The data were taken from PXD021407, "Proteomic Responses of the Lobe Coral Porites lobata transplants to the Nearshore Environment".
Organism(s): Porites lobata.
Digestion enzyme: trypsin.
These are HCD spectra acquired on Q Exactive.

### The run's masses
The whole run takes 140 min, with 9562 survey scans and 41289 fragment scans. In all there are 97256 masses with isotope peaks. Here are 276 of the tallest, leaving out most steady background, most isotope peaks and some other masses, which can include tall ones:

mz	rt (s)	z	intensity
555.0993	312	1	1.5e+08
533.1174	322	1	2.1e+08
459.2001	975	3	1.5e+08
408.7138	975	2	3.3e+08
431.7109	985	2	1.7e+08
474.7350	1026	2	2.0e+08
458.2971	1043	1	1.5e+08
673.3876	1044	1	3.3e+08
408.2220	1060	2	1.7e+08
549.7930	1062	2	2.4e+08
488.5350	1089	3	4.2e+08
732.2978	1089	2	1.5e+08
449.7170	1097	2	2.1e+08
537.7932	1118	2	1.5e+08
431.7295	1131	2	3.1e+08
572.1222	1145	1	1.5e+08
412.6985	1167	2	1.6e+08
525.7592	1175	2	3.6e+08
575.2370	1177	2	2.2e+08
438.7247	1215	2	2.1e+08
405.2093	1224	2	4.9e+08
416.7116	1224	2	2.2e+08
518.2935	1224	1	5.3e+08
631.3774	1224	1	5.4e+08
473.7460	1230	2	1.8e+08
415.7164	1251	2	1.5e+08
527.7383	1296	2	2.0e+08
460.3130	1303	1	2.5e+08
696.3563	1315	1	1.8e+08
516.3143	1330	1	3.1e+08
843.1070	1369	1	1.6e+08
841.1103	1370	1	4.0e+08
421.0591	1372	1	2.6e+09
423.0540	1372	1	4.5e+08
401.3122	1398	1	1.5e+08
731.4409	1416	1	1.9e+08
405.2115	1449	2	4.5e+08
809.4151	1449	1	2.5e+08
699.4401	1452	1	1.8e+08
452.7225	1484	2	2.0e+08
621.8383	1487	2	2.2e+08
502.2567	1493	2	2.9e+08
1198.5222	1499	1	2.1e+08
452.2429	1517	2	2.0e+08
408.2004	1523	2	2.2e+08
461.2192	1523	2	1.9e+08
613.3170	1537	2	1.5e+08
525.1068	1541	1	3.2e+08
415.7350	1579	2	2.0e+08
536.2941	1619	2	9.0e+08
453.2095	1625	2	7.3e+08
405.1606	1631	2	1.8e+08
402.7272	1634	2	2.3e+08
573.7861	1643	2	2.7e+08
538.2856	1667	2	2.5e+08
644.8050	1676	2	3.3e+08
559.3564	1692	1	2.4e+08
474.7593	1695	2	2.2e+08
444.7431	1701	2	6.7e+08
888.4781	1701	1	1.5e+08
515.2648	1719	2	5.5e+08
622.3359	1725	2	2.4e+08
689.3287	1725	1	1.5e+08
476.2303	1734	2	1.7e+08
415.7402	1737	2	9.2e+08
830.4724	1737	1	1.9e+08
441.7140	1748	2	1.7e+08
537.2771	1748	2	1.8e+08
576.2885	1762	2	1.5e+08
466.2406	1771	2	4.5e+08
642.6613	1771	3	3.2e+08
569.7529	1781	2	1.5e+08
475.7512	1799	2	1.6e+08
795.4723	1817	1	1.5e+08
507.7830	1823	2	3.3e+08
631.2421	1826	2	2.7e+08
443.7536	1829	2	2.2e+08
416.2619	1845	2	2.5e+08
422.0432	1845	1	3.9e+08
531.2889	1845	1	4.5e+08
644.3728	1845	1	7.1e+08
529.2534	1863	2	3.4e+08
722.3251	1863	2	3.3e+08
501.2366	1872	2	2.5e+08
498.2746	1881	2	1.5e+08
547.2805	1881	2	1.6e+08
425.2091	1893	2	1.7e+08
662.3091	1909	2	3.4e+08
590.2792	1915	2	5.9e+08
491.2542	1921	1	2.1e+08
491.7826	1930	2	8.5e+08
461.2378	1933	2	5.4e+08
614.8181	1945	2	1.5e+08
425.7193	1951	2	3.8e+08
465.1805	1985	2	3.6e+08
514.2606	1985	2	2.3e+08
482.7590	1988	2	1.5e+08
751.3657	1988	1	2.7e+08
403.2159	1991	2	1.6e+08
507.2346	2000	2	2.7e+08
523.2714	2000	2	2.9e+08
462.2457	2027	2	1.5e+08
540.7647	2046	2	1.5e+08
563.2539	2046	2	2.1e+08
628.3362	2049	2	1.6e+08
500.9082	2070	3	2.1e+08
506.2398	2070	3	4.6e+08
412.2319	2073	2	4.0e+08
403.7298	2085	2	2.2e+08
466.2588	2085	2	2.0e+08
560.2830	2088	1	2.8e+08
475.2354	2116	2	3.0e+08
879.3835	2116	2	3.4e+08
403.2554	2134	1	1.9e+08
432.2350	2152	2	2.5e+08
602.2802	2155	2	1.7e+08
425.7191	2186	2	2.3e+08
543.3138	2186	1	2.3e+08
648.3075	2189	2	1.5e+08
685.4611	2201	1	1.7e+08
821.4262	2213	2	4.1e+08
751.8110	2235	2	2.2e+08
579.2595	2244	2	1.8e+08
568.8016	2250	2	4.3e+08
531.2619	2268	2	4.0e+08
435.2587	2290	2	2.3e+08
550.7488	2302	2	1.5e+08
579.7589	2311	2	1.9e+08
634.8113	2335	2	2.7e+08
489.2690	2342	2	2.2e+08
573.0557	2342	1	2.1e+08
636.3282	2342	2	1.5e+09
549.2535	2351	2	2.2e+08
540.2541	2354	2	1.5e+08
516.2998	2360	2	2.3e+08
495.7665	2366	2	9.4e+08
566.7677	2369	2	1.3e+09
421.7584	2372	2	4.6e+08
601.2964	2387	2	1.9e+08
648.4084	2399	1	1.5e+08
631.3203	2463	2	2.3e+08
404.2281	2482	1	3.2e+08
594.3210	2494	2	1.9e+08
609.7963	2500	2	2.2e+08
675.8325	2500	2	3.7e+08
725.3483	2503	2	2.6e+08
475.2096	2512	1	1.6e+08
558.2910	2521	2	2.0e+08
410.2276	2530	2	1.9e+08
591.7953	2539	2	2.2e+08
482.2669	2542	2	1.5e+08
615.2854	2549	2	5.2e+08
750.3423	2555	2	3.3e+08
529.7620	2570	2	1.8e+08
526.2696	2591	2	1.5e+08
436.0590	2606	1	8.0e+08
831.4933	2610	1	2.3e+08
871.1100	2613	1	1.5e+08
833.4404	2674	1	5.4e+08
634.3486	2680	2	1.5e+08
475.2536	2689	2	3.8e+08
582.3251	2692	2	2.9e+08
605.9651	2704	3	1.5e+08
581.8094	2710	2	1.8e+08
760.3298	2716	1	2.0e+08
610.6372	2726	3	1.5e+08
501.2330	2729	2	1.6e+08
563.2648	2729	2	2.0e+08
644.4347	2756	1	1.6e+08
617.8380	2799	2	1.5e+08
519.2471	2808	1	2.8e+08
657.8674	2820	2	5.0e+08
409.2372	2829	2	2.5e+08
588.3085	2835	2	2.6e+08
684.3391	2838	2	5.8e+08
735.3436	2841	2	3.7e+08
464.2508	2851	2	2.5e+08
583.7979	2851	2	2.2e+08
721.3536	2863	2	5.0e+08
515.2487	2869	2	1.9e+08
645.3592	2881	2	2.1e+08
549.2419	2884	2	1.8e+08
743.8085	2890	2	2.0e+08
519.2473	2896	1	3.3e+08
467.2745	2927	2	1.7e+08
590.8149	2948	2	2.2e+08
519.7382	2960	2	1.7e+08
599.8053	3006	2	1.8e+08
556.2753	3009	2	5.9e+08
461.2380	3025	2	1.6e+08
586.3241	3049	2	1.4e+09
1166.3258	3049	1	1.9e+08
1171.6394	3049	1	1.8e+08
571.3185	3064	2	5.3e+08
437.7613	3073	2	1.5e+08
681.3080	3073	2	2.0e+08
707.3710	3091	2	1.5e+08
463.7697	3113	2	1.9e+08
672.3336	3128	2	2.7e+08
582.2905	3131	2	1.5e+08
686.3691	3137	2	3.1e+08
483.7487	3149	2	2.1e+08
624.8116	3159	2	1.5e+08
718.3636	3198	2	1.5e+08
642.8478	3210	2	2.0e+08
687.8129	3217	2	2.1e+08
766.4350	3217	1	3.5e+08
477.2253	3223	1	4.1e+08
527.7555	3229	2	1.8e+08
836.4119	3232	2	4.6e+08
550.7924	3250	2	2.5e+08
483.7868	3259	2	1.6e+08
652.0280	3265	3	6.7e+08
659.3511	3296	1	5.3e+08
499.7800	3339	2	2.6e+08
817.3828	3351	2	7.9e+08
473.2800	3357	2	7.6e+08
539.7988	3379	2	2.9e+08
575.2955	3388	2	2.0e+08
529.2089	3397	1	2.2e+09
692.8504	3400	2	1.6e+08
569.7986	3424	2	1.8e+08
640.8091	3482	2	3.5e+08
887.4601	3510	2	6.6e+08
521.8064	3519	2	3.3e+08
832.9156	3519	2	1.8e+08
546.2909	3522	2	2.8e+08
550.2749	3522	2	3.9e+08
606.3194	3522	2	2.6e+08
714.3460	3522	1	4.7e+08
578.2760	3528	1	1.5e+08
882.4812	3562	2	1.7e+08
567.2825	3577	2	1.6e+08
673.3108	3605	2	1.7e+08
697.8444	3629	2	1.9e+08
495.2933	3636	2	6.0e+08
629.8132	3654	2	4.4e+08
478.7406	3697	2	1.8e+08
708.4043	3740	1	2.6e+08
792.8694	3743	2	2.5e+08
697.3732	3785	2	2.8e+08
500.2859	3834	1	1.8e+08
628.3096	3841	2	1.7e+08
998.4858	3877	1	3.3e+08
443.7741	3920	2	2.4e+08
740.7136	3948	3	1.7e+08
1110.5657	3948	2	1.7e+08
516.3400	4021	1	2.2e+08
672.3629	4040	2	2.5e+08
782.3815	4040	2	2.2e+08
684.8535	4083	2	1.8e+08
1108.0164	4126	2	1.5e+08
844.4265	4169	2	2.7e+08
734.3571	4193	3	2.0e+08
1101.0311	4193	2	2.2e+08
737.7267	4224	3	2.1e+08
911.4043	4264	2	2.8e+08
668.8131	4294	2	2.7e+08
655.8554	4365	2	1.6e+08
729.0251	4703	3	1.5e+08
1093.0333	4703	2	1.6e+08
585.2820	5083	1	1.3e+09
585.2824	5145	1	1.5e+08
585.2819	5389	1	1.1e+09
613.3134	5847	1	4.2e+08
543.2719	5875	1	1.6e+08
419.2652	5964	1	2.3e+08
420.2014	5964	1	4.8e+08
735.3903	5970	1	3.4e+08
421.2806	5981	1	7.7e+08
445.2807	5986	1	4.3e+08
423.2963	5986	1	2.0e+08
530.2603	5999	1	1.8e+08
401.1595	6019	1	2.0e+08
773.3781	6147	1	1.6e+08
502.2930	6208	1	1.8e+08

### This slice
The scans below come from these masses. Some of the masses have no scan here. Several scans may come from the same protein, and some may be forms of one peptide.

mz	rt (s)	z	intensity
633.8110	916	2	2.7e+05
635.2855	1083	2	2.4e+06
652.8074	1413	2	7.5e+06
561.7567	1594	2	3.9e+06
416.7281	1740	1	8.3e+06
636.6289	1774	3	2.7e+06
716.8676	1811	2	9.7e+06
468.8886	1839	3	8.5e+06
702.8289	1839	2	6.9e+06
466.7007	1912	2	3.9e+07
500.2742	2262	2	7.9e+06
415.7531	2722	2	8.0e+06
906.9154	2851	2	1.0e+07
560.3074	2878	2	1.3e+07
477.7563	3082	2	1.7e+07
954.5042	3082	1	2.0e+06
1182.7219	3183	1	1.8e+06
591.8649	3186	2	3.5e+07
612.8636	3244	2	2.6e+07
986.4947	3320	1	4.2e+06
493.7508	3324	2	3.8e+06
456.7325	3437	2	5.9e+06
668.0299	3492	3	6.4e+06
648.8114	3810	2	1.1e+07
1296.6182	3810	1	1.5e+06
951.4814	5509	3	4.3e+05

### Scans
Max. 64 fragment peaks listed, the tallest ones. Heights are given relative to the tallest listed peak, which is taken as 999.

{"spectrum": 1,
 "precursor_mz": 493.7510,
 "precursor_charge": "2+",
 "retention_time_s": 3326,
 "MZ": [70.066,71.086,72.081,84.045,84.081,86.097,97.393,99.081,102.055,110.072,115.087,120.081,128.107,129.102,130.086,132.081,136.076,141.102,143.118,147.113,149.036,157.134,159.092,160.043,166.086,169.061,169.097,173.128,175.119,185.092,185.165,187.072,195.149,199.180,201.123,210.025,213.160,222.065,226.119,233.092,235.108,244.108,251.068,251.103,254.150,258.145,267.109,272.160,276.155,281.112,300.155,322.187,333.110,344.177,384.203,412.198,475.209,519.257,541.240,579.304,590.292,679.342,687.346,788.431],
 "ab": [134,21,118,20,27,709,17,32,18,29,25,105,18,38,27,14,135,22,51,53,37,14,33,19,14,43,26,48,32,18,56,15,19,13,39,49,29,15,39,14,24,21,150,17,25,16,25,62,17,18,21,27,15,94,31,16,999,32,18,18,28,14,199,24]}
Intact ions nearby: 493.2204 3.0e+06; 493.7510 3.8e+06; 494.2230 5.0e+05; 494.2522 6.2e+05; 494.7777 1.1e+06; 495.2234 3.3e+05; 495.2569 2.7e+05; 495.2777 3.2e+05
ID: (ac)-SGLPAGWEK (0.99)
Fragment matches: 147.113 is y1 +K, 276.155 is y2 +E, 519.257 is y4 +GW, 590.292 is y5 +A, 687.346 is y6 +P, 344.177 is y6(2+), 187.072 is b2 +(ac)-SG, 300.155 is b3 +L, 129.102 is y1-H2O, 130.086 is y1-NH3, 258.145 is y2-H2O, 169.061 is b2-H2O, 102.055 is a1, 272.160 is a3, 226.119 is int(PAG), 412.198 is int(PAGW), 541.240 is int(PAGWE), 70.066 is imm. P, 84.045 is imm. E-H2O, 84.081 is imm. K-NH3, 86.097 is imm. L/I, 159.092 is imm. W

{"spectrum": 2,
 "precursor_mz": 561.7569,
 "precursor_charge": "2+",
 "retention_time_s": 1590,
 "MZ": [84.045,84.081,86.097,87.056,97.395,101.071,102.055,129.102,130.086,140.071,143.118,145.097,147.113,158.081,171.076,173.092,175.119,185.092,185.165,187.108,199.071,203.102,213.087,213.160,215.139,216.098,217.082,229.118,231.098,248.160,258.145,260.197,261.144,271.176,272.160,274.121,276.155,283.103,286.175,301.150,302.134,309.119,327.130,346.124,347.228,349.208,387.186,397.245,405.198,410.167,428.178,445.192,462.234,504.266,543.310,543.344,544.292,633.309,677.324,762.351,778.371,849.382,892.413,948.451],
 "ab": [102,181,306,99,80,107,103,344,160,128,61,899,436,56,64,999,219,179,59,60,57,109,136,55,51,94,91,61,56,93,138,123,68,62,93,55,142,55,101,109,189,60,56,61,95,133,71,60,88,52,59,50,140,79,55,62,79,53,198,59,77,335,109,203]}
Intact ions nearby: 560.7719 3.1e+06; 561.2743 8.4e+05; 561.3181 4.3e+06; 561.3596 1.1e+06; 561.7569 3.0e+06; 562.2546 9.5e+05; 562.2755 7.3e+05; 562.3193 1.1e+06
ID: ETNTSQWEK (0.99)
Fragment matches: 147.113 is y1 +K, 276.155 is y2 +E, 462.234 is y3 +W, 677.324 is y5 +SQ, 778.371 is y6 +T, 892.413 is y7 +N, 231.098 is b2 +ET, 129.102 is y1-H2O, 130.086 is y1-NH3, 258.145 is y2-H2O, 213.087 is b2-H2O, 327.130 is b3-H2O, 428.178 is b4-H2O, 102.055 is a1, 203.102 is a2, 84.045 is imm. E-H2O, 84.081 is imm. K-NH3, 87.056 is imm. N, 101.071 is imm. Q

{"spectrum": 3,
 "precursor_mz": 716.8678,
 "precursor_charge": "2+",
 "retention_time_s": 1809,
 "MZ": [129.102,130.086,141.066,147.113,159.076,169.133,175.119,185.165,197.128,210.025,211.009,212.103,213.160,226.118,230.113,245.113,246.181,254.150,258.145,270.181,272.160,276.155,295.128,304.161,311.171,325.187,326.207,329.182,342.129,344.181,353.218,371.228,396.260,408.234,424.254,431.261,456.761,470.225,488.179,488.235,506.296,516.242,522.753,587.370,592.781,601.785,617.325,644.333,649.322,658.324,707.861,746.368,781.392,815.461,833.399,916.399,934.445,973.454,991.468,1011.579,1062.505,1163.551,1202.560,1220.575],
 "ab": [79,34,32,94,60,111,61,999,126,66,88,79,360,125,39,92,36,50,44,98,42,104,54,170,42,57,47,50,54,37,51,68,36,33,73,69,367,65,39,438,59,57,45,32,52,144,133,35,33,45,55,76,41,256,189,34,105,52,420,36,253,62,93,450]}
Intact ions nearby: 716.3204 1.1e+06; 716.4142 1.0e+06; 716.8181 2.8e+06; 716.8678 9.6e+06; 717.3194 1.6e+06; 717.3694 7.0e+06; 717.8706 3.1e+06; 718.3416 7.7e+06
ID: VIGTAGTSEGENAVK (0.99)
Fragment matches: 147.113 is y1 +K, 246.181 is y2 +V, 431.261 is y4 +NA, 617.325 is y6 +GE, 746.368 is y7 +E, 833.399 is y8 +S, 934.445 is y9 +T, 991.468 is y10 +G, 1062.505 is y11 +A, 1163.551 is y12 +T, 1220.575 is y13 +G, 213.160 is b2 +VI, 270.181 is b3 +G, 371.228 is b4 +T, 129.102 is y1-H2O, 130.086 is y1-NH3, 973.454 is y10-H2O, 522.753 is y11-H2O(2+), 1202.560 is y13-H2O, 601.785 is y13-H2O(2+), 658.324 is y14-H2O(2+), 353.218 is b4-H2O, 424.254 is b5-H2O, 185.165 is a2, 707.861 is parent-H2O(2+), 141.066 is int(GT-H2O), 159.076 is int(GT), 212.103 is int(GTA-H2O), 230.113 is int(GTA), 254.150 is int(IGT-H2O), 272.160 is int(IGT)

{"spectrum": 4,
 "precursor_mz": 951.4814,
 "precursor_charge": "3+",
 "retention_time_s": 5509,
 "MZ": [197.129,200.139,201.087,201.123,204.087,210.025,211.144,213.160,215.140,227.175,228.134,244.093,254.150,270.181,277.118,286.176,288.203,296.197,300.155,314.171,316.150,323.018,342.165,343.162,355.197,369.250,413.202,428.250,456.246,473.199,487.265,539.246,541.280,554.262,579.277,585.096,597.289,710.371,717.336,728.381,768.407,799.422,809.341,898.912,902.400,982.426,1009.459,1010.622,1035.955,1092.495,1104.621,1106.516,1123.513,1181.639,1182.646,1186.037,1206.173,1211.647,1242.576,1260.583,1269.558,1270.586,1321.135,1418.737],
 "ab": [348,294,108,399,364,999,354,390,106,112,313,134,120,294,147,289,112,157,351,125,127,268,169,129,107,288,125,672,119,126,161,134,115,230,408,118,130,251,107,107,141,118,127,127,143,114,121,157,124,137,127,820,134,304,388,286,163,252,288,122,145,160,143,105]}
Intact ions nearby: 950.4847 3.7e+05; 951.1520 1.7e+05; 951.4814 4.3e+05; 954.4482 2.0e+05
ID: ILVVQEEQYELTPVEVAFDEMQNK with an M+1 precursor (0.40) / something unlisted (0.60)
Fragment matches: 982.426 is y8, 227.175 is b2 +IL, 316.150 is y5-H2O(2+)

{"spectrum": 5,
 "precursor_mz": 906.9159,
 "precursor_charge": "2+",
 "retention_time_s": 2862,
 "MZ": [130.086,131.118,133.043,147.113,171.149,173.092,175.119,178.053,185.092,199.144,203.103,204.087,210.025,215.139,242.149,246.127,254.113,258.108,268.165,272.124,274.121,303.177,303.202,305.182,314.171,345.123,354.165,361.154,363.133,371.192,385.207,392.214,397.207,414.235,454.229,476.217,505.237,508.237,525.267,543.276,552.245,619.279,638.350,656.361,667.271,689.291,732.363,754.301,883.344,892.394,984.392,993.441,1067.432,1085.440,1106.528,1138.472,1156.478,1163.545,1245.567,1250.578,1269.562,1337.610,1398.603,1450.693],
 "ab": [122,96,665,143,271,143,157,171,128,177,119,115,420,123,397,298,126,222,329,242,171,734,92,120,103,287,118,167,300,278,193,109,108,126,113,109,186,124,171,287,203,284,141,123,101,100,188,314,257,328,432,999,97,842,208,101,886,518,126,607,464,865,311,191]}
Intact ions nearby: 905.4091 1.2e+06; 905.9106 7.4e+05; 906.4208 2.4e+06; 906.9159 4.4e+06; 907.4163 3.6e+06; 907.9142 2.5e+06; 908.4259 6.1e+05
ID: ATLQELATTESDC(cam)SSAK with an M+1 precursor (0.90)
Fragment matches: 147.113 is y1 +K, 305.182 is y3 +SA, 392.214 is y4 +S, 552.245 is y5 +C(cam), 667.271 is y6 +D, 754.301 is y7 +S, 883.344 is y8 +E, 984.392 is y9 +T, 1085.440 is y10 +T, 1156.478 is y11 +A, 1269.562 is y12 +L, 1398.603 is y13 +E, 173.092 is b2 +AT, 414.235 is b4 +LQ, 543.276 is b5 +E, 656.361 is b6 +L, 130.086 is y1-NH3, 1067.432 is y10-H2O, 1138.472 is y11-H2O, 268.165 is b3-H2O, 397.207 is b4-NH3, 525.267 is b5-H2O, 638.350 is b6-H2O, 314.171 is int(ELA), 371.192 is int(LQE), 133.043 is imm. C(cam)

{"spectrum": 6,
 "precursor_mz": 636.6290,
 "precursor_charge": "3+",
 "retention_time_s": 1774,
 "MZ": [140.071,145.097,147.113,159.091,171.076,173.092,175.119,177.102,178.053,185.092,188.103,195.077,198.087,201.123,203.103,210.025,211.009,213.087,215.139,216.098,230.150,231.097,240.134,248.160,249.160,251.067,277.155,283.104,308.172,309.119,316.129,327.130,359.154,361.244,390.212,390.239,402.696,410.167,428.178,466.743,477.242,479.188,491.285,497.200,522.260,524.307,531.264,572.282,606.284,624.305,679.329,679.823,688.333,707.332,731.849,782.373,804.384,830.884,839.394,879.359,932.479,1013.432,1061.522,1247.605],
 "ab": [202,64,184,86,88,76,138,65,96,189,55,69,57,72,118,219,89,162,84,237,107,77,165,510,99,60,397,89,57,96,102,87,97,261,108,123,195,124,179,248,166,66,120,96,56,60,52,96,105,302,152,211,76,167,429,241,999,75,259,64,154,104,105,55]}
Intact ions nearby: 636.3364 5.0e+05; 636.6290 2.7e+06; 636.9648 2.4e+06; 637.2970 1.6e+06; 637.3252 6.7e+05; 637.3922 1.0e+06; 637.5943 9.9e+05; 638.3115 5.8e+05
Compared with scan 2, the neutral mass is about 785.37 Da heavier. Recurring here: scan 2's b2. Moved by the same mass: scan 2's y1 to 932.479 (y8 here), y2 to 1061.522 (y9 here), y3 to 1247.605 (y10 here).
ID: ETNTSQWEKPTESSQR (0.99)
Fragment matches: 175.119 is y1 +R, 390.212 is y3 +SQ, 477.242 is y4 +S, 606.284 is y5 +E, 707.332 is y6 +T, 804.384 is y7 +P, 402.696 is y7(2+), 932.479 is y8 +K, 466.743 is y8(2+), 1061.522 is y9 +E, 531.264 is y9(2+), 1247.605 is y10 +W, 624.305 is y10(2+), 688.333 is y11(2+) +Q, 731.849 is y12(2+) +S, 782.373 is y13(2+) +T, 839.394 is y14(2+) +N, 231.097 is b2 +ET, 522.260 is y9-H2O(2+), 679.329 is y11-H2O(2+), 679.823 is y11-NH3(2+), 830.884 is y14-NH3(2+), 213.087 is b2-H2O, 327.130 is b3-H2O, 428.178 is b4-H2O, 203.103 is a2, 188.103 is int(TN-CO), 198.087 is int(TN-H2O), 216.098 is int(TN), 316.129 is int(WE), 572.282 is int(QWEK), 159.091 is imm. W

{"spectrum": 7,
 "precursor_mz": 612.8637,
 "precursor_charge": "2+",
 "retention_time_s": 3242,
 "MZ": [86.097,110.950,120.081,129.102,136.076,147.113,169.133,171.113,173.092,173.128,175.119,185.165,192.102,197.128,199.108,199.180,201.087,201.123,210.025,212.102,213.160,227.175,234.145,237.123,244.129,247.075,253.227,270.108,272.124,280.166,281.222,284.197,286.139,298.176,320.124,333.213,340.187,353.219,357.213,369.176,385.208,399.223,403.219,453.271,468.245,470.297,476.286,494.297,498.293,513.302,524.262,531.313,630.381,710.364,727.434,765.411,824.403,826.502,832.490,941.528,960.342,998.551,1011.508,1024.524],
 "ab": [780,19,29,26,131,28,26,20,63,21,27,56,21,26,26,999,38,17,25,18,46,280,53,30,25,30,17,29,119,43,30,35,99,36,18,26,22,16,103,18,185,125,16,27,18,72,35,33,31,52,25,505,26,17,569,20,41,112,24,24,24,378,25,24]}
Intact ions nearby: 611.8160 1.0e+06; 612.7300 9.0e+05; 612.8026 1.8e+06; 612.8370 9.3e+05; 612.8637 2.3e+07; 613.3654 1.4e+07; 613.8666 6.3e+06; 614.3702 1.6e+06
ID: LIGDVPVPTVSK (0.99)
Fragment matches: 147.113 is y1 +K, 234.145 is y2 +S, 333.213 is y3 +V, 531.313 is y5 +PT, 630.381 is y6 +V, 727.434 is y7 +P, 826.502 is y8 +V, 941.528 is y9 +D, 998.551 is y10 +G, 227.175 is b2 +LI, 284.197 is b3 +G, 399.223 is b4 +D, 498.293 is b5 +V, 129.102 is y1-H2O, 513.302 is y5-H2O, 199.180 is a2, 470.297 is a5, 169.133 is int(VP-CO), 171.113 is int(IG), 173.128 is int(TV-CO), 197.128 is int(VP), 199.108 is int(PT), 201.123 is int(TV), 272.124 is int(GDV), 280.166 is int(VPT-H2O), 286.139 is int(IGD), 298.176 is int(VPT), 369.176 is int(GDVP), 385.208 is int(IGDV), 494.297 is int(PVPTV), 86.097 is imm. L/I

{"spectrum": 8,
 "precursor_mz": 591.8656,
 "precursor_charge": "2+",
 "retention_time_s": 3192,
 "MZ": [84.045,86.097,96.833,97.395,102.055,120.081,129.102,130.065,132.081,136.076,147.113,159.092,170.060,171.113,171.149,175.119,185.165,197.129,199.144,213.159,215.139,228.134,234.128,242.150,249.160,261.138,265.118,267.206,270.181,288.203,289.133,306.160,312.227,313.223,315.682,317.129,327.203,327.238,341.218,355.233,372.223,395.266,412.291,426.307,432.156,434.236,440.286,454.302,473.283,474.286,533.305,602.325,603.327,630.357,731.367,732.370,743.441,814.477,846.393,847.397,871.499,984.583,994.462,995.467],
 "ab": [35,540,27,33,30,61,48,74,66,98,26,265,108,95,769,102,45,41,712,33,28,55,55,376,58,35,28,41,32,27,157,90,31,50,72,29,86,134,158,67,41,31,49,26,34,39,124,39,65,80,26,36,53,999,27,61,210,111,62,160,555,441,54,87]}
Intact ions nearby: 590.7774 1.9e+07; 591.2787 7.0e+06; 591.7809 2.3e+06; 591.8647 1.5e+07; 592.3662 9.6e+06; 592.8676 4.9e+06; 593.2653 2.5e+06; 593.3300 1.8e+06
ID: VVIGALPVTASR (0.99)
Fragment matches: 175.119 is y1 +R, 434.236 is y4 +TAS, 533.305 is y5 +V, 630.357 is y6 +P, 315.682 is y6(2+), 743.441 is y7 +L, 372.223 is y7(2+), 814.477 is y8 +A, 871.499 is y9 +G, 984.583 is y10 +I, 199.144 is b2 +VV, 312.227 is b3 +I, 440.286 is b5 +GA, 171.149 is a2, 412.291 is a5, 171.113 is int(IG), 185.165 is int(VI-CO), 197.129 is int(PV), 213.159 is int(VI), 242.150 is int(IGA), 270.181 is int(VIG), 341.218 is int(VIGA), 355.233 is int(IGAL), 86.097 is imm. L/I

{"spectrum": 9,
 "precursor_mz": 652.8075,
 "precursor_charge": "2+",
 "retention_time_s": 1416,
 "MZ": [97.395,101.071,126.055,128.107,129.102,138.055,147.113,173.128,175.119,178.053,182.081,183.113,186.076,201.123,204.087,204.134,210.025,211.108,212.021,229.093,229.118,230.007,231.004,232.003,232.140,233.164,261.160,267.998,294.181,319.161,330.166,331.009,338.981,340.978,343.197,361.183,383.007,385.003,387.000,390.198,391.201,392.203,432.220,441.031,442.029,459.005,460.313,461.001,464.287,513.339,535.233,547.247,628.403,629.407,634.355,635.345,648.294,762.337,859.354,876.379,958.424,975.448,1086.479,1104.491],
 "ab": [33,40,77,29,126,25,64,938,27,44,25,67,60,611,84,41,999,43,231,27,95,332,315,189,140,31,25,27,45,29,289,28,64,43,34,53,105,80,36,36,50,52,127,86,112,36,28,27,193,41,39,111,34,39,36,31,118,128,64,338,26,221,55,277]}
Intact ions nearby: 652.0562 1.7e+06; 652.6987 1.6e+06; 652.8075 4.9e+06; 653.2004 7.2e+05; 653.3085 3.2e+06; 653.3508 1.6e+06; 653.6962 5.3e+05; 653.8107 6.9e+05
ID: TVEVNNTDAEGR (0.99)
Fragment matches: 175.119 is y1 +R, 232.140 is y2 +G, 361.183 is y3 +E, 432.220 is y4 +A, 547.247 is y5 +D, 648.294 is y6 +T, 762.337 is y7 +N, 876.379 is y8 +N, 975.448 is y9 +V, 1104.491 is y10 +E, 201.123 is b2 +TV, 330.166 is b3 +E, 859.354 is y8-NH3, 958.424 is y9-NH3, 1086.479 is y10-H2O, 183.113 is b2-H2O, 173.128 is a2, 211.108 is int(VE-H2O), 229.093 is int(NN), 229.118 is int(VE)

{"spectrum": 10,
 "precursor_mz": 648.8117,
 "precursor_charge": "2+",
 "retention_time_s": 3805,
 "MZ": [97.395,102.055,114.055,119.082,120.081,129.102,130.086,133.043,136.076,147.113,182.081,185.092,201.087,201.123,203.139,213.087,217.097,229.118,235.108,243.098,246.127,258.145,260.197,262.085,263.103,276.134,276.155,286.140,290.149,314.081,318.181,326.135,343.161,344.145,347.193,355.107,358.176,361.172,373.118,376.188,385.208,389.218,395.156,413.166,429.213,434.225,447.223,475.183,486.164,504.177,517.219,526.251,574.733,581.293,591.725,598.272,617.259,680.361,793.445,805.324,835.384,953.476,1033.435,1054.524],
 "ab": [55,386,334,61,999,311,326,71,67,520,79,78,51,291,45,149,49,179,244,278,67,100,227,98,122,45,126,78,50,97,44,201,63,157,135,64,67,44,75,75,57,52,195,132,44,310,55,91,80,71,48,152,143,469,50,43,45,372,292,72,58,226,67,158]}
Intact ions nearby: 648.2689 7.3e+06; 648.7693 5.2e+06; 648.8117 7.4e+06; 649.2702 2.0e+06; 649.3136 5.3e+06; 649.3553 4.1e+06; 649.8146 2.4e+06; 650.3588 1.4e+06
ID: (ac)-AETC(cam)LVFSAEK (0.99)
Fragment matches: 147.113 is y1 +K, 276.155 is y2 +E, 347.193 is y3 +A, 434.225 is y4 +S, 581.293 is y5 +F, 680.361 is y6 +V, 793.445 is y7 +L, 953.476 is y8 +C(cam), 1054.524 is y9 +T, 114.055 is b1 +(ac)-A, 243.098 is b2 +E, 344.145 is b3 +T, 504.177 is b4 +C(cam), 617.259 is b5 +L, 129.102 is y1-H2O, 130.086 is y1-NH3, 258.145 is y2-H2O, 326.135 is b3-H2O, 486.164 is b4-H2O, 201.087 is int(AE), 217.097 is int(FS-H2O), 235.108 is int(FS), 262.085 is int(TC(cam)), 102.055 is imm. E, 120.081 is imm. F, 133.043 is imm. C(cam)

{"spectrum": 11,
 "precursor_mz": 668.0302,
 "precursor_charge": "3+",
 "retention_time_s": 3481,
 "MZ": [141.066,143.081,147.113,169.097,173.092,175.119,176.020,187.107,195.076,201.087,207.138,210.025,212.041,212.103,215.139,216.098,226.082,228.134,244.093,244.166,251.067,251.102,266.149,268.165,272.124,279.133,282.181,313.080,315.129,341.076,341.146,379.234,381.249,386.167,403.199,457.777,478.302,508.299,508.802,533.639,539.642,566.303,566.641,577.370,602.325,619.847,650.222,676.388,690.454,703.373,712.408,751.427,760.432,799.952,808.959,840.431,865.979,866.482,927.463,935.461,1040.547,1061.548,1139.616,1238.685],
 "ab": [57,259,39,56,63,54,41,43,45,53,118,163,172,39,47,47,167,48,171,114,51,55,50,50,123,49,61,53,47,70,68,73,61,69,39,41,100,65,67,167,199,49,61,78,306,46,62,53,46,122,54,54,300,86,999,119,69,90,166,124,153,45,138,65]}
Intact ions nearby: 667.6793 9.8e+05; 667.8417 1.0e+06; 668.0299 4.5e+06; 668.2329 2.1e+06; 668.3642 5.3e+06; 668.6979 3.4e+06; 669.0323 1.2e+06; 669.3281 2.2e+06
ID: AAENPPALVVLSHTPASATR (0.99)
Fragment matches: 175.119 is y1 +R, 602.325 is y6, 703.373 is y7 +T, 840.431 is y8 +H, 927.463 is y9 +S, 1040.547 is y10 +L, 1139.616 is y11 +V, 1238.685 is y12 +V, 619.847 is y12(2+), 676.388 is y13(2+) +L, 760.432 is y15(2+) +PA, 808.959 is y16(2+) +P, 865.979 is y17(2+) +N, 143.081 is b2 +AA, 272.124 is b3 +E, 386.167 is b4 +N, 751.427 is y15-H2O(2+), 799.952 is y16-H2O(2+), 169.097 is int(PA), 173.092 is int(AT), 201.087 is int(AE), 212.103 is int(NP), 216.098 is int(EN-CO), 226.082 is int(EN-H2O), 244.093 is int(EN), 266.149 is int(PPA), 282.181 is int(PAL), 315.129 is int(AEN), 341.146 is int(ENP), 379.234 is int(PPAL), 381.249 is int(PALV), 478.302 is int(PPALV), 577.370 is int(PPALVV), 866.482 is y17(2+) iso1

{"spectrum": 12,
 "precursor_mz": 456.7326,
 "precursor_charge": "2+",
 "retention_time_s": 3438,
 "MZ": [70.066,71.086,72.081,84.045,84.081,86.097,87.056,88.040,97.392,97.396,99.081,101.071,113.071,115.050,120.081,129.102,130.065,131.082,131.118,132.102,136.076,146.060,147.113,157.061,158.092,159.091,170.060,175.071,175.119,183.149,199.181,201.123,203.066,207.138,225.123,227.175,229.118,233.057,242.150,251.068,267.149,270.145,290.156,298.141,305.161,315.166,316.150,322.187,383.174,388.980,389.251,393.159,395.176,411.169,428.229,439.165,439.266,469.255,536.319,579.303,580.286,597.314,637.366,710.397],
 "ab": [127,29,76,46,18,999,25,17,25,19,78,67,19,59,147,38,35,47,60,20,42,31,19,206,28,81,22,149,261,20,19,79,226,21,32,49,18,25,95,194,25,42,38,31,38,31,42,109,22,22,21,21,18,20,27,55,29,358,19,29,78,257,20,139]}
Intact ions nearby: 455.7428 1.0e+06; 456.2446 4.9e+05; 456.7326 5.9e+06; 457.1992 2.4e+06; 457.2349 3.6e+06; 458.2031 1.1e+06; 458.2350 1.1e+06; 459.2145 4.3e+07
ID: SLDQFFR (0.98)
Fragment matches: 175.119 is y1 +R, 322.187 is y2 +F, 469.255 is y3 +F, 597.314 is y4 +Q, 201.123 is b2 +SL, 316.150 is b3 +D, 158.092 is y1-NH3, 305.161 is y2-NH3, 579.303 is y4-H2O, 580.286 is y4-NH3, 298.141 is b3-H2O, 229.118 is int(LD), 84.045 is imm. Q-NH3, 86.097 is imm. L/I, 88.040 is imm. D, 101.071 is imm. Q, 120.081 is imm. F

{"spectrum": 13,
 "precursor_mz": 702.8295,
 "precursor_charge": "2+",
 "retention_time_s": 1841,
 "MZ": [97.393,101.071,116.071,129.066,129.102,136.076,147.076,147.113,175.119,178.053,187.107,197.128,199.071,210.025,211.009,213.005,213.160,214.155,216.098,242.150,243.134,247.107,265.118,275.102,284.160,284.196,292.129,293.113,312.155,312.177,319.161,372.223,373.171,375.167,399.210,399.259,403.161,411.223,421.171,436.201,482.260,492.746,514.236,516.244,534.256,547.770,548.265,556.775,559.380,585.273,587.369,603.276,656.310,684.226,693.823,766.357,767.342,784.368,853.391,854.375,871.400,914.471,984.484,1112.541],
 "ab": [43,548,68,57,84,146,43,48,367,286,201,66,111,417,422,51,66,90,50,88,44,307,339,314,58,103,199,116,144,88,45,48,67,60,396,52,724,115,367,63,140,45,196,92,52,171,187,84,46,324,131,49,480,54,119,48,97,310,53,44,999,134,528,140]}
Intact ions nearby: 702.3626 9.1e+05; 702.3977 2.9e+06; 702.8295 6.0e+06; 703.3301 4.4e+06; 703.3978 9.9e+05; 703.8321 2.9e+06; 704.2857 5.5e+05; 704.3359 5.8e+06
ID: EYQLSQAADSHR (0.99)
Fragment matches: 175.119 is y1 +R, 312.177 is y2 +H, 399.210 is y3 +S, 514.236 is y4 +D, 585.273 is y5 +A, 656.310 is y6 +A, 784.368 is y7 +Q, 871.400 is y8 +S, 436.201 is y8(2+), 984.484 is y9 +L, 492.746 is y9(2+), 1112.541 is y10 +Q, 556.775 is y10(2+), 293.113 is b2 +EY, 421.171 is b3 +Q, 534.256 is b4 +L, 766.357 is y7-H2O, 767.342 is y7-NH3, 853.391 is y8-H2O, 854.375 is y8-NH3, 547.770 is y10-H2O(2+), 548.265 is y10-NH3(2+), 275.102 is b2-H2O, 403.161 is b3-H2O, 516.244 is b4-H2O, 603.276 is b5-H2O, 265.118 is a2, 693.823 is parent-H2O(2+), 214.155 is int(QL-CO), 216.098 is int(SQ), 242.150 is int(QL), 292.129 is int(YQ), 101.071 is imm. Q, 136.076 is imm. Y

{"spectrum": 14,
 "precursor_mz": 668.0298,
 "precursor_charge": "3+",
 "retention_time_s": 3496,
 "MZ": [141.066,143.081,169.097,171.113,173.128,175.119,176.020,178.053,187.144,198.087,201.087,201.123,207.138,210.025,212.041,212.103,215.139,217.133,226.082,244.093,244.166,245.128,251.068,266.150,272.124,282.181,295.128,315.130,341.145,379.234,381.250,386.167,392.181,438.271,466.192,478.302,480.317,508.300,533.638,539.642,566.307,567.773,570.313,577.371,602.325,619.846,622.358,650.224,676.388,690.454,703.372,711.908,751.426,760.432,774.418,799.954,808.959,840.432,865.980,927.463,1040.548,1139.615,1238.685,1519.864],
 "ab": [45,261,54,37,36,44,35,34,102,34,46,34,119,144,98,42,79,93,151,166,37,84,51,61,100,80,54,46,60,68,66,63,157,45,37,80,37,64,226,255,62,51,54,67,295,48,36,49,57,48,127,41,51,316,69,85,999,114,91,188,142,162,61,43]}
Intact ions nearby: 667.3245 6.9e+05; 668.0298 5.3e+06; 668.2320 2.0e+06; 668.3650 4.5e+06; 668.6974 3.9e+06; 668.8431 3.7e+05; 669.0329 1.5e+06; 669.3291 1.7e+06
The same precursor as scan 11 and at about the same time. The peaks in common include scan 11's y10, y11, y12, y12(2+), y13(2+), y15(2+), y16(2+) and y17(2+).
ID: AAENPPALVVLSHTPASATR (0.99)
Fragment matches: 175.119 is y1 +R, 602.325 is y6, 703.372 is y7 +T, 840.432 is y8 +H, 927.463 is y9 +S, 1040.548 is y10 +L, 1139.615 is y11 +V, 570.313 is y11(2+), 1238.685 is y12 +V, 619.846 is y12(2+), 676.388 is y13(2+) +L, 711.908 is y14(2+) +A, 1519.864 is y15 +P, 760.432 is y15(2+), 808.959 is y16(2+) +P, 865.980 is y17(2+) +N, 143.081 is b2 +AA, 272.124 is b3 +E, 386.167 is b4 +N, 751.426 is y15-H2O(2+), 799.954 is y16-H2O(2+), 466.192 is b5-NH3, 169.097 is int(PA), 173.128 is int(LS-CO), 201.087 is int(AE), 201.123 is int(LS), 212.103 is int(NP), 226.082 is int(EN-H2O), 244.093 is int(EN), 266.150 is int(PPA), 282.181 is int(PAL), 315.130 is int(AEN), 341.145 is int(ENP), 379.234 is int(PPAL), 381.250 is int(PALV), 478.302 is int(PPALV), 480.317 is int(PALVV), 577.371 is int(PPALVV)

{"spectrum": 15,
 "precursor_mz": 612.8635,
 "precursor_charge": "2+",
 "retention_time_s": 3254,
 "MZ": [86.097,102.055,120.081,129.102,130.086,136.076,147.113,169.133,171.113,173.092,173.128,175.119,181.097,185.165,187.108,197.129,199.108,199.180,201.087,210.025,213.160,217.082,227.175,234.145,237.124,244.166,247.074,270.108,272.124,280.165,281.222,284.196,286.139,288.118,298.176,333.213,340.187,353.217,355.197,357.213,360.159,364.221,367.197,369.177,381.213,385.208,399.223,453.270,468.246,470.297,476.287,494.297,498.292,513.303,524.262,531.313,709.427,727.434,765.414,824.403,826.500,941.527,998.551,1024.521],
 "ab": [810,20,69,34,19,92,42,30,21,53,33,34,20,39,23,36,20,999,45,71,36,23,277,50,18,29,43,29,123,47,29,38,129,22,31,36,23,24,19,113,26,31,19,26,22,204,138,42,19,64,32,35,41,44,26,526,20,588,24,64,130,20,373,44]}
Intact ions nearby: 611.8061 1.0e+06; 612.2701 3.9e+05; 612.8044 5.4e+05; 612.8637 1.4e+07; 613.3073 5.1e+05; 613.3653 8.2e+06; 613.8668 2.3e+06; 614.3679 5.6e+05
The same precursor as scan 7 and at about the same time. Recurring here: scan 7's y1, y2, y3, y5, y7, y8, y9 and y10.
ID: LIGDVPVPTVSK (0.99)
Fragment matches: 147.113 is y1 +K, 234.145 is y2 +S, 333.213 is y3 +V, 531.313 is y5 +PT, 727.434 is y7 +PV, 364.221 is y7(2+), 826.500 is y8 +V, 941.527 is y9 +D, 998.551 is y10 +G, 227.175 is b2 +LI, 284.196 is b3 +G, 399.223 is b4 +D, 498.292 is b5 +V, 129.102 is y1-H2O, 130.086 is y1-NH3, 513.303 is y5-H2O, 709.427 is y7-H2O, 381.213 is b4-H2O, 199.180 is a2, 470.297 is a5, 169.133 is int(VP-CO), 171.113 is int(IG), 181.097 is int(PT-H2O), 187.108 is int(VS), 197.129 is int(VP), 199.108 is int(PT), 272.124 is int(GDV), 280.165 is int(VPT-H2O), 286.139 is int(IGD), 298.176 is int(VPT), 369.177 is int(GDVP), 385.208 is int(IGDV), 494.297 is int(PVPTV), 86.097 is imm. L/I

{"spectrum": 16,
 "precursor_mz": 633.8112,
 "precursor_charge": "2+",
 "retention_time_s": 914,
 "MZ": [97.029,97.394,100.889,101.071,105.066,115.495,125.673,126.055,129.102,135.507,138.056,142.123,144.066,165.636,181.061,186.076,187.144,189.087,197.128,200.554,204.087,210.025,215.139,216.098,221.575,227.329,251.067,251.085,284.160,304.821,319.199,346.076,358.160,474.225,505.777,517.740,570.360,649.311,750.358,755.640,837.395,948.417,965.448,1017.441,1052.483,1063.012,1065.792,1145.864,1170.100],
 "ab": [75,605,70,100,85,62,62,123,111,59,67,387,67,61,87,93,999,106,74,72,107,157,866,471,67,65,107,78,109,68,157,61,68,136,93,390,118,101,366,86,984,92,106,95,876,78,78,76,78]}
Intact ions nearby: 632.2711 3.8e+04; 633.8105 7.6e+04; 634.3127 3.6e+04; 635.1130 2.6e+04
ID: ITSQSTNSETAK (0.90)
Fragment matches: 319.199 is y3 +TAK, 649.311 is y6 +NSE, 750.358 is y7 +T, 837.395 is y8 +S, 965.448 is y9 +Q, 1052.483 is y10 +S, 215.139 is b2 +IT, 948.417 is b9, 129.102 is y1-H2O, 474.225 is y9-H2O(2+), 517.740 is y10-H2O(2+), 197.128 is b2-H2O, 284.160 is b3-H2O, 187.144 is a2, 189.087 is int(TS), 216.098 is int(SQ), 101.071 is imm. Q

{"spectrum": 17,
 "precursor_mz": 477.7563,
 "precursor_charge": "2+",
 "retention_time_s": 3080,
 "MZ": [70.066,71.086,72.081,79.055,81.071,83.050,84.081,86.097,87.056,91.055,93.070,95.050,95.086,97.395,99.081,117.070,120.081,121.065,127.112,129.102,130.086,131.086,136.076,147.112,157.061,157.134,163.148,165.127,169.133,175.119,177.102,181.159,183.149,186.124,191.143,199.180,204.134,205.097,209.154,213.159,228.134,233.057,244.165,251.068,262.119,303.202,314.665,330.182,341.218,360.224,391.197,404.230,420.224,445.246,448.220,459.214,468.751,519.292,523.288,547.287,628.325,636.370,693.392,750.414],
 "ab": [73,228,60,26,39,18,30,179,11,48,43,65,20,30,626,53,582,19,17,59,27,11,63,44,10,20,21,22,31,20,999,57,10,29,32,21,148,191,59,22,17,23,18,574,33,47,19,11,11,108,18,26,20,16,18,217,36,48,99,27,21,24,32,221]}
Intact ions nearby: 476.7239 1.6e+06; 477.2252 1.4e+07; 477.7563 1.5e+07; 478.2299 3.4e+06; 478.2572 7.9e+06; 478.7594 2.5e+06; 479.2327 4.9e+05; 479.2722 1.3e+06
ID: GFGGLYGVGK (0.99)
Fragment matches: 147.112 is y1 +K, 204.134 is y2 +G, 303.202 is y3 +V, 360.224 is y4 +G, 523.288 is y5 +Y, 636.370 is y6 +L, 693.392 is y7 +G, 750.414 is y8 +G, 205.097 is b2 +GF, 262.119 is b3 +G, 129.102 is y1-H2O, 130.086 is y1-NH3, 186.124 is y2-H2O, 177.102 is a2, 468.751 is parent-H2O(2+), 228.134 is int(GGL), 391.197 is int(GGLY), 72.081 is imm. V, 84.081 is imm. K-NH3, 86.097 is imm. L/I, 120.081 is imm. F, 136.076 is imm. Y

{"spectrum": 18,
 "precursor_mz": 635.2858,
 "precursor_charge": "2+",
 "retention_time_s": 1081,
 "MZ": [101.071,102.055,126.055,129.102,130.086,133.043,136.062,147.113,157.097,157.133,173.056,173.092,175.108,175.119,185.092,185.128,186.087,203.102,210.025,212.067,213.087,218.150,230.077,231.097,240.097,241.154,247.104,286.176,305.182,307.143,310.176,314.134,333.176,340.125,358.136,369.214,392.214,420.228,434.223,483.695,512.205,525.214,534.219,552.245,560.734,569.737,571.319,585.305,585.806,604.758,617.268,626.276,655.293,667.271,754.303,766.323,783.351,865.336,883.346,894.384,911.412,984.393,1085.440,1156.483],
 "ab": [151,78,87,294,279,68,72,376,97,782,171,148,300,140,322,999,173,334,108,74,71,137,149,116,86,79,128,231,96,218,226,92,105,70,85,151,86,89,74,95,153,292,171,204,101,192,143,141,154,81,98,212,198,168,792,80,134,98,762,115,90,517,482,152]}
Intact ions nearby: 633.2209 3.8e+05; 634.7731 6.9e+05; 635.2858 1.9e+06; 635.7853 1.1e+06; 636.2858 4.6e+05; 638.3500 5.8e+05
ID: LATTESDC(cam)SSAK (0.99)
Fragment matches: 147.113 is y1 +K, 218.150 is y2 +A, 305.182 is y3 +S, 392.214 is y4 +S, 552.245 is y5 +C(cam), 667.271 is y6 +D, 754.303 is y7 +S, 883.346 is y8 +E, 984.393 is y9 +T, 1085.440 is y10 +T, 1156.483 is y11 +A, 185.128 is b2 +LA, 286.176 is b3 +T, 129.102 is y1-H2O, 130.086 is y1-NH3, 865.336 is y8-H2O, 483.695 is y9-H2O(2+), 534.219 is y10-H2O(2+), 569.737 is y11-H2O(2+), 369.214 is b4-H2O, 157.133 is a2, 626.276 is parent-H2O(2+), 173.092 is int(AT), 175.108 is int(TT-CO), 185.092 is int(TT-H2O), 203.102 is int(TT), 213.087 is int(TE-H2O), 231.097 is int(TE), 102.055 is imm. E, 133.043 is imm. C(cam)

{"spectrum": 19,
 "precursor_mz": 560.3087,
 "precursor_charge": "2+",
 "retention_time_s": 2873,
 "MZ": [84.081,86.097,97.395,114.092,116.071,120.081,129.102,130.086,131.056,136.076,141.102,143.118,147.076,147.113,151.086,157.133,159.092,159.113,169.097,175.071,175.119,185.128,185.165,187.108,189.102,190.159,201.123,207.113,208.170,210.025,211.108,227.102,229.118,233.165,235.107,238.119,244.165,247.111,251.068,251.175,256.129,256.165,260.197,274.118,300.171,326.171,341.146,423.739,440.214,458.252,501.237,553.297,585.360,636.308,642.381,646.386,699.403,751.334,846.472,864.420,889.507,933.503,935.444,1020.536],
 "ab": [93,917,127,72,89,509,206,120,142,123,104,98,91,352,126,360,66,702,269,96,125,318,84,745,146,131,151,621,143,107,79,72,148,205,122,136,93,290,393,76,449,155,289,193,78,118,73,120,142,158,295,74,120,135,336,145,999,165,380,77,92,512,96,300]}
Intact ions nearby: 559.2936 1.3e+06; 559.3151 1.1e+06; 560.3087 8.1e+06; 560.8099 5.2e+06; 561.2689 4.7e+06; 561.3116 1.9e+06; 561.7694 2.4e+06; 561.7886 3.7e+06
ID: VSSFGGPEVLK (0.99)
Fragment matches: 147.113 is y1 +K, 260.197 is y2 +L, 585.360 is y5 +PEV, 642.381 is y6 +G, 699.403 is y7 +G, 846.472 is y8 +F, 423.739 is y8(2+), 933.503 is y9 +S, 1020.536 is y10 +S, 187.108 is b2 +VS, 129.102 is y1-H2O, 130.086 is y1-NH3, 458.252 is y9-H2O(2+), 169.097 is b2-H2O, 256.129 is b3-H2O, 159.113 is a2, 147.076 is int(SS-CO), 175.071 is int(SS), 201.123 is int(EV-CO), 207.113 is int(SF-CO), 211.108 is int(EV-H2O), 227.102 is int(PE), 229.118 is int(EV), 235.107 is int(SF), 326.171 is int(PEV), 341.146 is int(GGPE), 84.081 is imm. K-NH3, 86.097 is imm. L/I, 120.081 is imm. F

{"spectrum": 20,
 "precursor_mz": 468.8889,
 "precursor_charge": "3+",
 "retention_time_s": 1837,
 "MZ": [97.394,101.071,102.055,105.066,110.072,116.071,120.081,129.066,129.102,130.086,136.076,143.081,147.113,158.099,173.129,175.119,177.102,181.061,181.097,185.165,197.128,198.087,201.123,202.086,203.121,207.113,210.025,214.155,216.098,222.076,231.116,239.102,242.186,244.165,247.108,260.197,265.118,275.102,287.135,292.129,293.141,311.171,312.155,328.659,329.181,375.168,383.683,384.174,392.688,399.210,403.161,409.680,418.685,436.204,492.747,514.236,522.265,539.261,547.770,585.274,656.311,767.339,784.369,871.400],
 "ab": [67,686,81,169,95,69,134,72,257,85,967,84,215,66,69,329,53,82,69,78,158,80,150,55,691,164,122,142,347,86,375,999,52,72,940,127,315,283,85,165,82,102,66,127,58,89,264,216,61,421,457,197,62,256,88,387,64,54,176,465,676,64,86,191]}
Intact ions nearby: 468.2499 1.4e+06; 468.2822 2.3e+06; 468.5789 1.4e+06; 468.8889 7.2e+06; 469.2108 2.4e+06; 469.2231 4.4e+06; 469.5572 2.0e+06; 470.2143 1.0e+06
The same neutral mass as scan 13, at another charge and at about the same time. The peaks in common include that scan's y3, y4, y5, y6, y7, y8, y8(2+) and y9(2+).
ID: EYQLSQAADSHR (0.99)
Fragment matches: 175.119 is y1 +R, 399.210 is y3 +SH, 514.236 is y4 +D, 585.274 is y5 +A, 293.141 is y5(2+), 656.311 is y6 +A, 328.659 is y6(2+), 784.369 is y7 +Q, 392.688 is y7(2+), 871.400 is y8 +S, 436.204 is y8(2+), 492.747 is y9(2+) +L, 767.339 is y7-NH3, 383.683 is y7-H2O(2+), 384.174 is y7-NH3(2+), 547.770 is y10-H2O(2+), 275.102 is b2-H2O, 403.161 is b3-H2O, 102.055 is a1, 265.118 is a2, 143.081 is int(AA), 173.129 is int(LS-CO), 198.087 is int(SQ-H2O), 201.123 is int(LS), 216.098 is int(SQ), 287.135 is int(SQA), 292.129 is int(YQ), 311.171 is int(QLS-H2O), 329.181 is int(QLS), 101.071 is imm. Q, 110.072 is imm. H, 136.076 is imm. Y

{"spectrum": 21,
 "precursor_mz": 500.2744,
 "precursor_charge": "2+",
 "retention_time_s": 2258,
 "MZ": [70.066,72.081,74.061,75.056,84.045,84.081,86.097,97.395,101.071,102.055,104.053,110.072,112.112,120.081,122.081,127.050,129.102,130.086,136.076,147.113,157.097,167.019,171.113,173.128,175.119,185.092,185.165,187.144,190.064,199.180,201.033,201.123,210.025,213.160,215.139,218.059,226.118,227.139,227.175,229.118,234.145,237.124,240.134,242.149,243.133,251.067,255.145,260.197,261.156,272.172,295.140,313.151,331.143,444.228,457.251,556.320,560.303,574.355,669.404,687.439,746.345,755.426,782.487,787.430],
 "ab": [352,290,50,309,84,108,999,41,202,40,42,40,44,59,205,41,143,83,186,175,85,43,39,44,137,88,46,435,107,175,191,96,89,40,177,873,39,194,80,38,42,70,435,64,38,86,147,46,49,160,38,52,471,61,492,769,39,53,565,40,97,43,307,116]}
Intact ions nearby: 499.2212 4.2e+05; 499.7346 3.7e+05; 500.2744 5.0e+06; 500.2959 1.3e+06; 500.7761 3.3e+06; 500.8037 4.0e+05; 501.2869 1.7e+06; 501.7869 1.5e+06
ID: GC(cam)LIVGQPR (0.99)
Fragment matches: 175.119 is y1 +R, 272.172 is y2 +P, 457.251 is y4 +GQ, 556.320 is y5 +V, 669.404 is y6 +I, 782.487 is y7 +L, 218.059 is b2 +GC(cam), 331.143 is b3 +L, 444.228 is b4 +I, 255.145 is y2-NH3, 190.064 is a2, 129.102 is int(VG-CO), 157.097 is int(VG), 185.165 is int(IV-CO), 199.180 is int(LI-CO), 213.160 is int(IV), 226.118 is int(QP), 227.175 is int(LI), 70.066 is imm. P, 72.081 is imm. V, 84.045 is imm. Q-NH3, 86.097 is imm. L/I, 101.071 is imm. Q

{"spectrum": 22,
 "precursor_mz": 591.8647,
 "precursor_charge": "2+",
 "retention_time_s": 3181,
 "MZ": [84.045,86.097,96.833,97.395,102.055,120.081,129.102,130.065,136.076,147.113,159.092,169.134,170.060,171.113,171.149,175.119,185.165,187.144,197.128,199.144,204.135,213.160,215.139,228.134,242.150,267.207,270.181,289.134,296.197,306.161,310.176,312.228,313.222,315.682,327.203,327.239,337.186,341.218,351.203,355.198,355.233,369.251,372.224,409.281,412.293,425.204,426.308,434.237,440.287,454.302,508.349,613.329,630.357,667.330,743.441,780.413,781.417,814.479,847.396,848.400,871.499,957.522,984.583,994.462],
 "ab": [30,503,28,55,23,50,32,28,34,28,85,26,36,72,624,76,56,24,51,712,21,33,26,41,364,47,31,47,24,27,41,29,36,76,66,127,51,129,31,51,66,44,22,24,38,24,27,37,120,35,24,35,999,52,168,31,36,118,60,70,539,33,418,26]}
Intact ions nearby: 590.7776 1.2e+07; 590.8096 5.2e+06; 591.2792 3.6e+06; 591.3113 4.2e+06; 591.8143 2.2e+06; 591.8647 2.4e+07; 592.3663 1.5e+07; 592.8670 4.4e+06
Same precursor as scan 8 and at about the same time. Shared peaks include that scan's y4, y6, y6(2+), y7, y7(2+), y8, y9 and y10.
ID: VVIGALPVTASR (0.99)
Fragment matches: 175.119 is y1 +R, 434.237 is y4 +TAS, 630.357 is y6 +PV, 315.682 is y6(2+), 743.441 is y7 +L, 372.224 is y7(2+), 814.479 is y8 +A, 871.499 is y9 +G, 984.583 is y10 +I, 199.144 is b2 +VV, 312.228 is b3 +I, 369.251 is b4 +G, 440.287 is b5 +A, 613.329 is y6-NH3, 171.149 is a2, 412.293 is a5, 169.134 is int(PV-CO), 171.113 is int(IG), 185.165 is int(VI-CO), 197.128 is int(PV), 213.160 is int(VI), 242.150 is int(IGA), 270.181 is int(VIG), 341.218 is int(VIGA), 355.233 is int(IGAL), 86.097 is imm. L/I

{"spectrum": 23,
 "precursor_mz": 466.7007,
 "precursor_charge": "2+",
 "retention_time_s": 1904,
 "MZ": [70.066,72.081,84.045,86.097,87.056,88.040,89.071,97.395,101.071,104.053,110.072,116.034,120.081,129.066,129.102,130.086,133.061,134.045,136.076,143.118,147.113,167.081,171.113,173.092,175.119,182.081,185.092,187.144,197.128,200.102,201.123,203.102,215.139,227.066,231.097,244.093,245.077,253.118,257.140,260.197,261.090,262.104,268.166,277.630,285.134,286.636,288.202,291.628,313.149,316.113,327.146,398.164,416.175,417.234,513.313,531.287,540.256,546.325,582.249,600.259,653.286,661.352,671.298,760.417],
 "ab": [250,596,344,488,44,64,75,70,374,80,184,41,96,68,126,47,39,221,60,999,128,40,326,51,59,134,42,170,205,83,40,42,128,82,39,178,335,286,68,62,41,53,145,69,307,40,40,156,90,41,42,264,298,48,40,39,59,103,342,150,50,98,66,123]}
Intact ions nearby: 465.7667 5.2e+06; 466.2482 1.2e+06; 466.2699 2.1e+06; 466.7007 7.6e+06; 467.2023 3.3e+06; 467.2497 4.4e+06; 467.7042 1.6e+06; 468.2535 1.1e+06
ID: unidentified

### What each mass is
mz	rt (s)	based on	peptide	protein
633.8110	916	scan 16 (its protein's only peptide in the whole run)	ITSQSTNSETAK	Dedicator of cytokinesis protein 11 (A0ABN8NHA2) (rests on one peptide)
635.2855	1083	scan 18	LATTESDC(cam)SSAK	Peptidyl-prolyl cis-trans isomerase (A0ABN8QUY8)
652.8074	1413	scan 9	TVEVNNTDAEGR	Cytosol aminopeptidase domain-containing protein (A0ABN8N9T8)
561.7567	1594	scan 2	ETNTSQWEK	Peptidyl-prolyl cis-trans isomerase (A0ABN8QUY8)
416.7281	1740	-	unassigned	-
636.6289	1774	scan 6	ETNTSQWEKPTESSQR	Peptidyl-prolyl cis-trans isomerase (A0ABN8QUY8)
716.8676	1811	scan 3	VIGTAGTSEGENAVK	Enoyl reductase (ER) domain-containing protein (A0ABN8N3Y8)
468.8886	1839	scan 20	EYQLSQAADSHR	Enoyl reductase (ER) domain-containing protein (A0ABN8N3Y8)
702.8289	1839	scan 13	EYQLSQAADSHR	Enoyl reductase (ER) domain-containing protein (A0ABN8N3Y8)
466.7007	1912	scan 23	unassigned	-
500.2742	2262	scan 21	GC(cam)LIVGQPR	Cytosol aminopeptidase domain-containing protein (A0ABN8N9T8)
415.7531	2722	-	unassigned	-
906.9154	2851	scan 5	ATLQELATTESDC(cam)SSAK with an M+1 precursor	Peptidyl-prolyl cis-trans isomerase (A0ABN8QUY8)
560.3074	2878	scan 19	VSSFGGPEVLK	Enoyl reductase (ER) domain-containing protein (A0ABN8N3Y8)
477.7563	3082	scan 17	GFGGLYGVGK	Cytosol aminopeptidase domain-containing protein (A0ABN8N9T8)
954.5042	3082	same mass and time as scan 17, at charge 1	GFGGLYGVGK	Cytosol aminopeptidase domain-containing protein (A0ABN8N9T8)
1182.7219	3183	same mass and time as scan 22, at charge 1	VVIGALPVTASR	Cytosol aminopeptidase domain-containing protein (A0ABN8N9T8)
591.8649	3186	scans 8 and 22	VVIGALPVTASR	Cytosol aminopeptidase domain-containing protein (A0ABN8N9T8)
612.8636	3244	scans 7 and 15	LIGDVPVPTVSK	Enoyl reductase (ER) domain-containing protein (A0ABN8N3Y8)
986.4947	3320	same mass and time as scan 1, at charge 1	(ac)-SGLPAGWEK	Peptidyl-prolyl cis-trans isomerase (A0ABN8QUY8)
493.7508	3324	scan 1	(ac)-SGLPAGWEK	Peptidyl-prolyl cis-trans isomerase (A0ABN8QUY8)
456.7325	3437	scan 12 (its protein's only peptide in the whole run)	SLDQFFR	Protein SYS1 homolog (A0ABN8RGW6) (rests on one peptide)
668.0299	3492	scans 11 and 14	AAENPPALVVLSHTPASATR	Cytosol aminopeptidase domain-containing protein (A0ABN8N9T8)
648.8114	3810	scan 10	(ac)-AETC(cam)LVFSAEK	Cytosol aminopeptidase domain-containing protein (A0ABN8N9T8)
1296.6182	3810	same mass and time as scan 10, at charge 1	(ac)-AETC(cam)LVFSAEK	Cytosol aminopeptidase domain-containing protein (A0ABN8N9T8)
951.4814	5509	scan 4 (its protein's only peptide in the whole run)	ILVVQEEQYELTPVEVAFDEMQNK with an M+1 precursor (only a guess)	Dedicator of cytokinesis protein 11 (A0ABN8NHA2), if the peptide is right (rests on one peptide)

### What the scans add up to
- Scans 1, 2, 5, 6 and 18: 5 peptides of Peptidyl-prolyl cis-trans isomerase (PLOB_00009549, A0ABN8QUY8). These scans cover residues 2-10, 25-40 and 87-103 of its 149 residues.
- Scans 3, 7, 13, 15, 19 and 20: 4 peptides of Enoyl reductase (ER) domain-containing protein (PLOB_00000960, A0ABN8N3Y8). These scans cover residues 6-28, 169-183 and 295-306 of its 322 residues.
- Scans 8, 9, 10, 11, 14, 17, 21 and 22: 6 peptides of Cytosol aminopeptidase domain-containing protein (PLOB_00004470, A0ABN8N9T8). These scans cover residues 2-12, 21-29, 72-83, 220-249 and 331-342 of its 508 residues.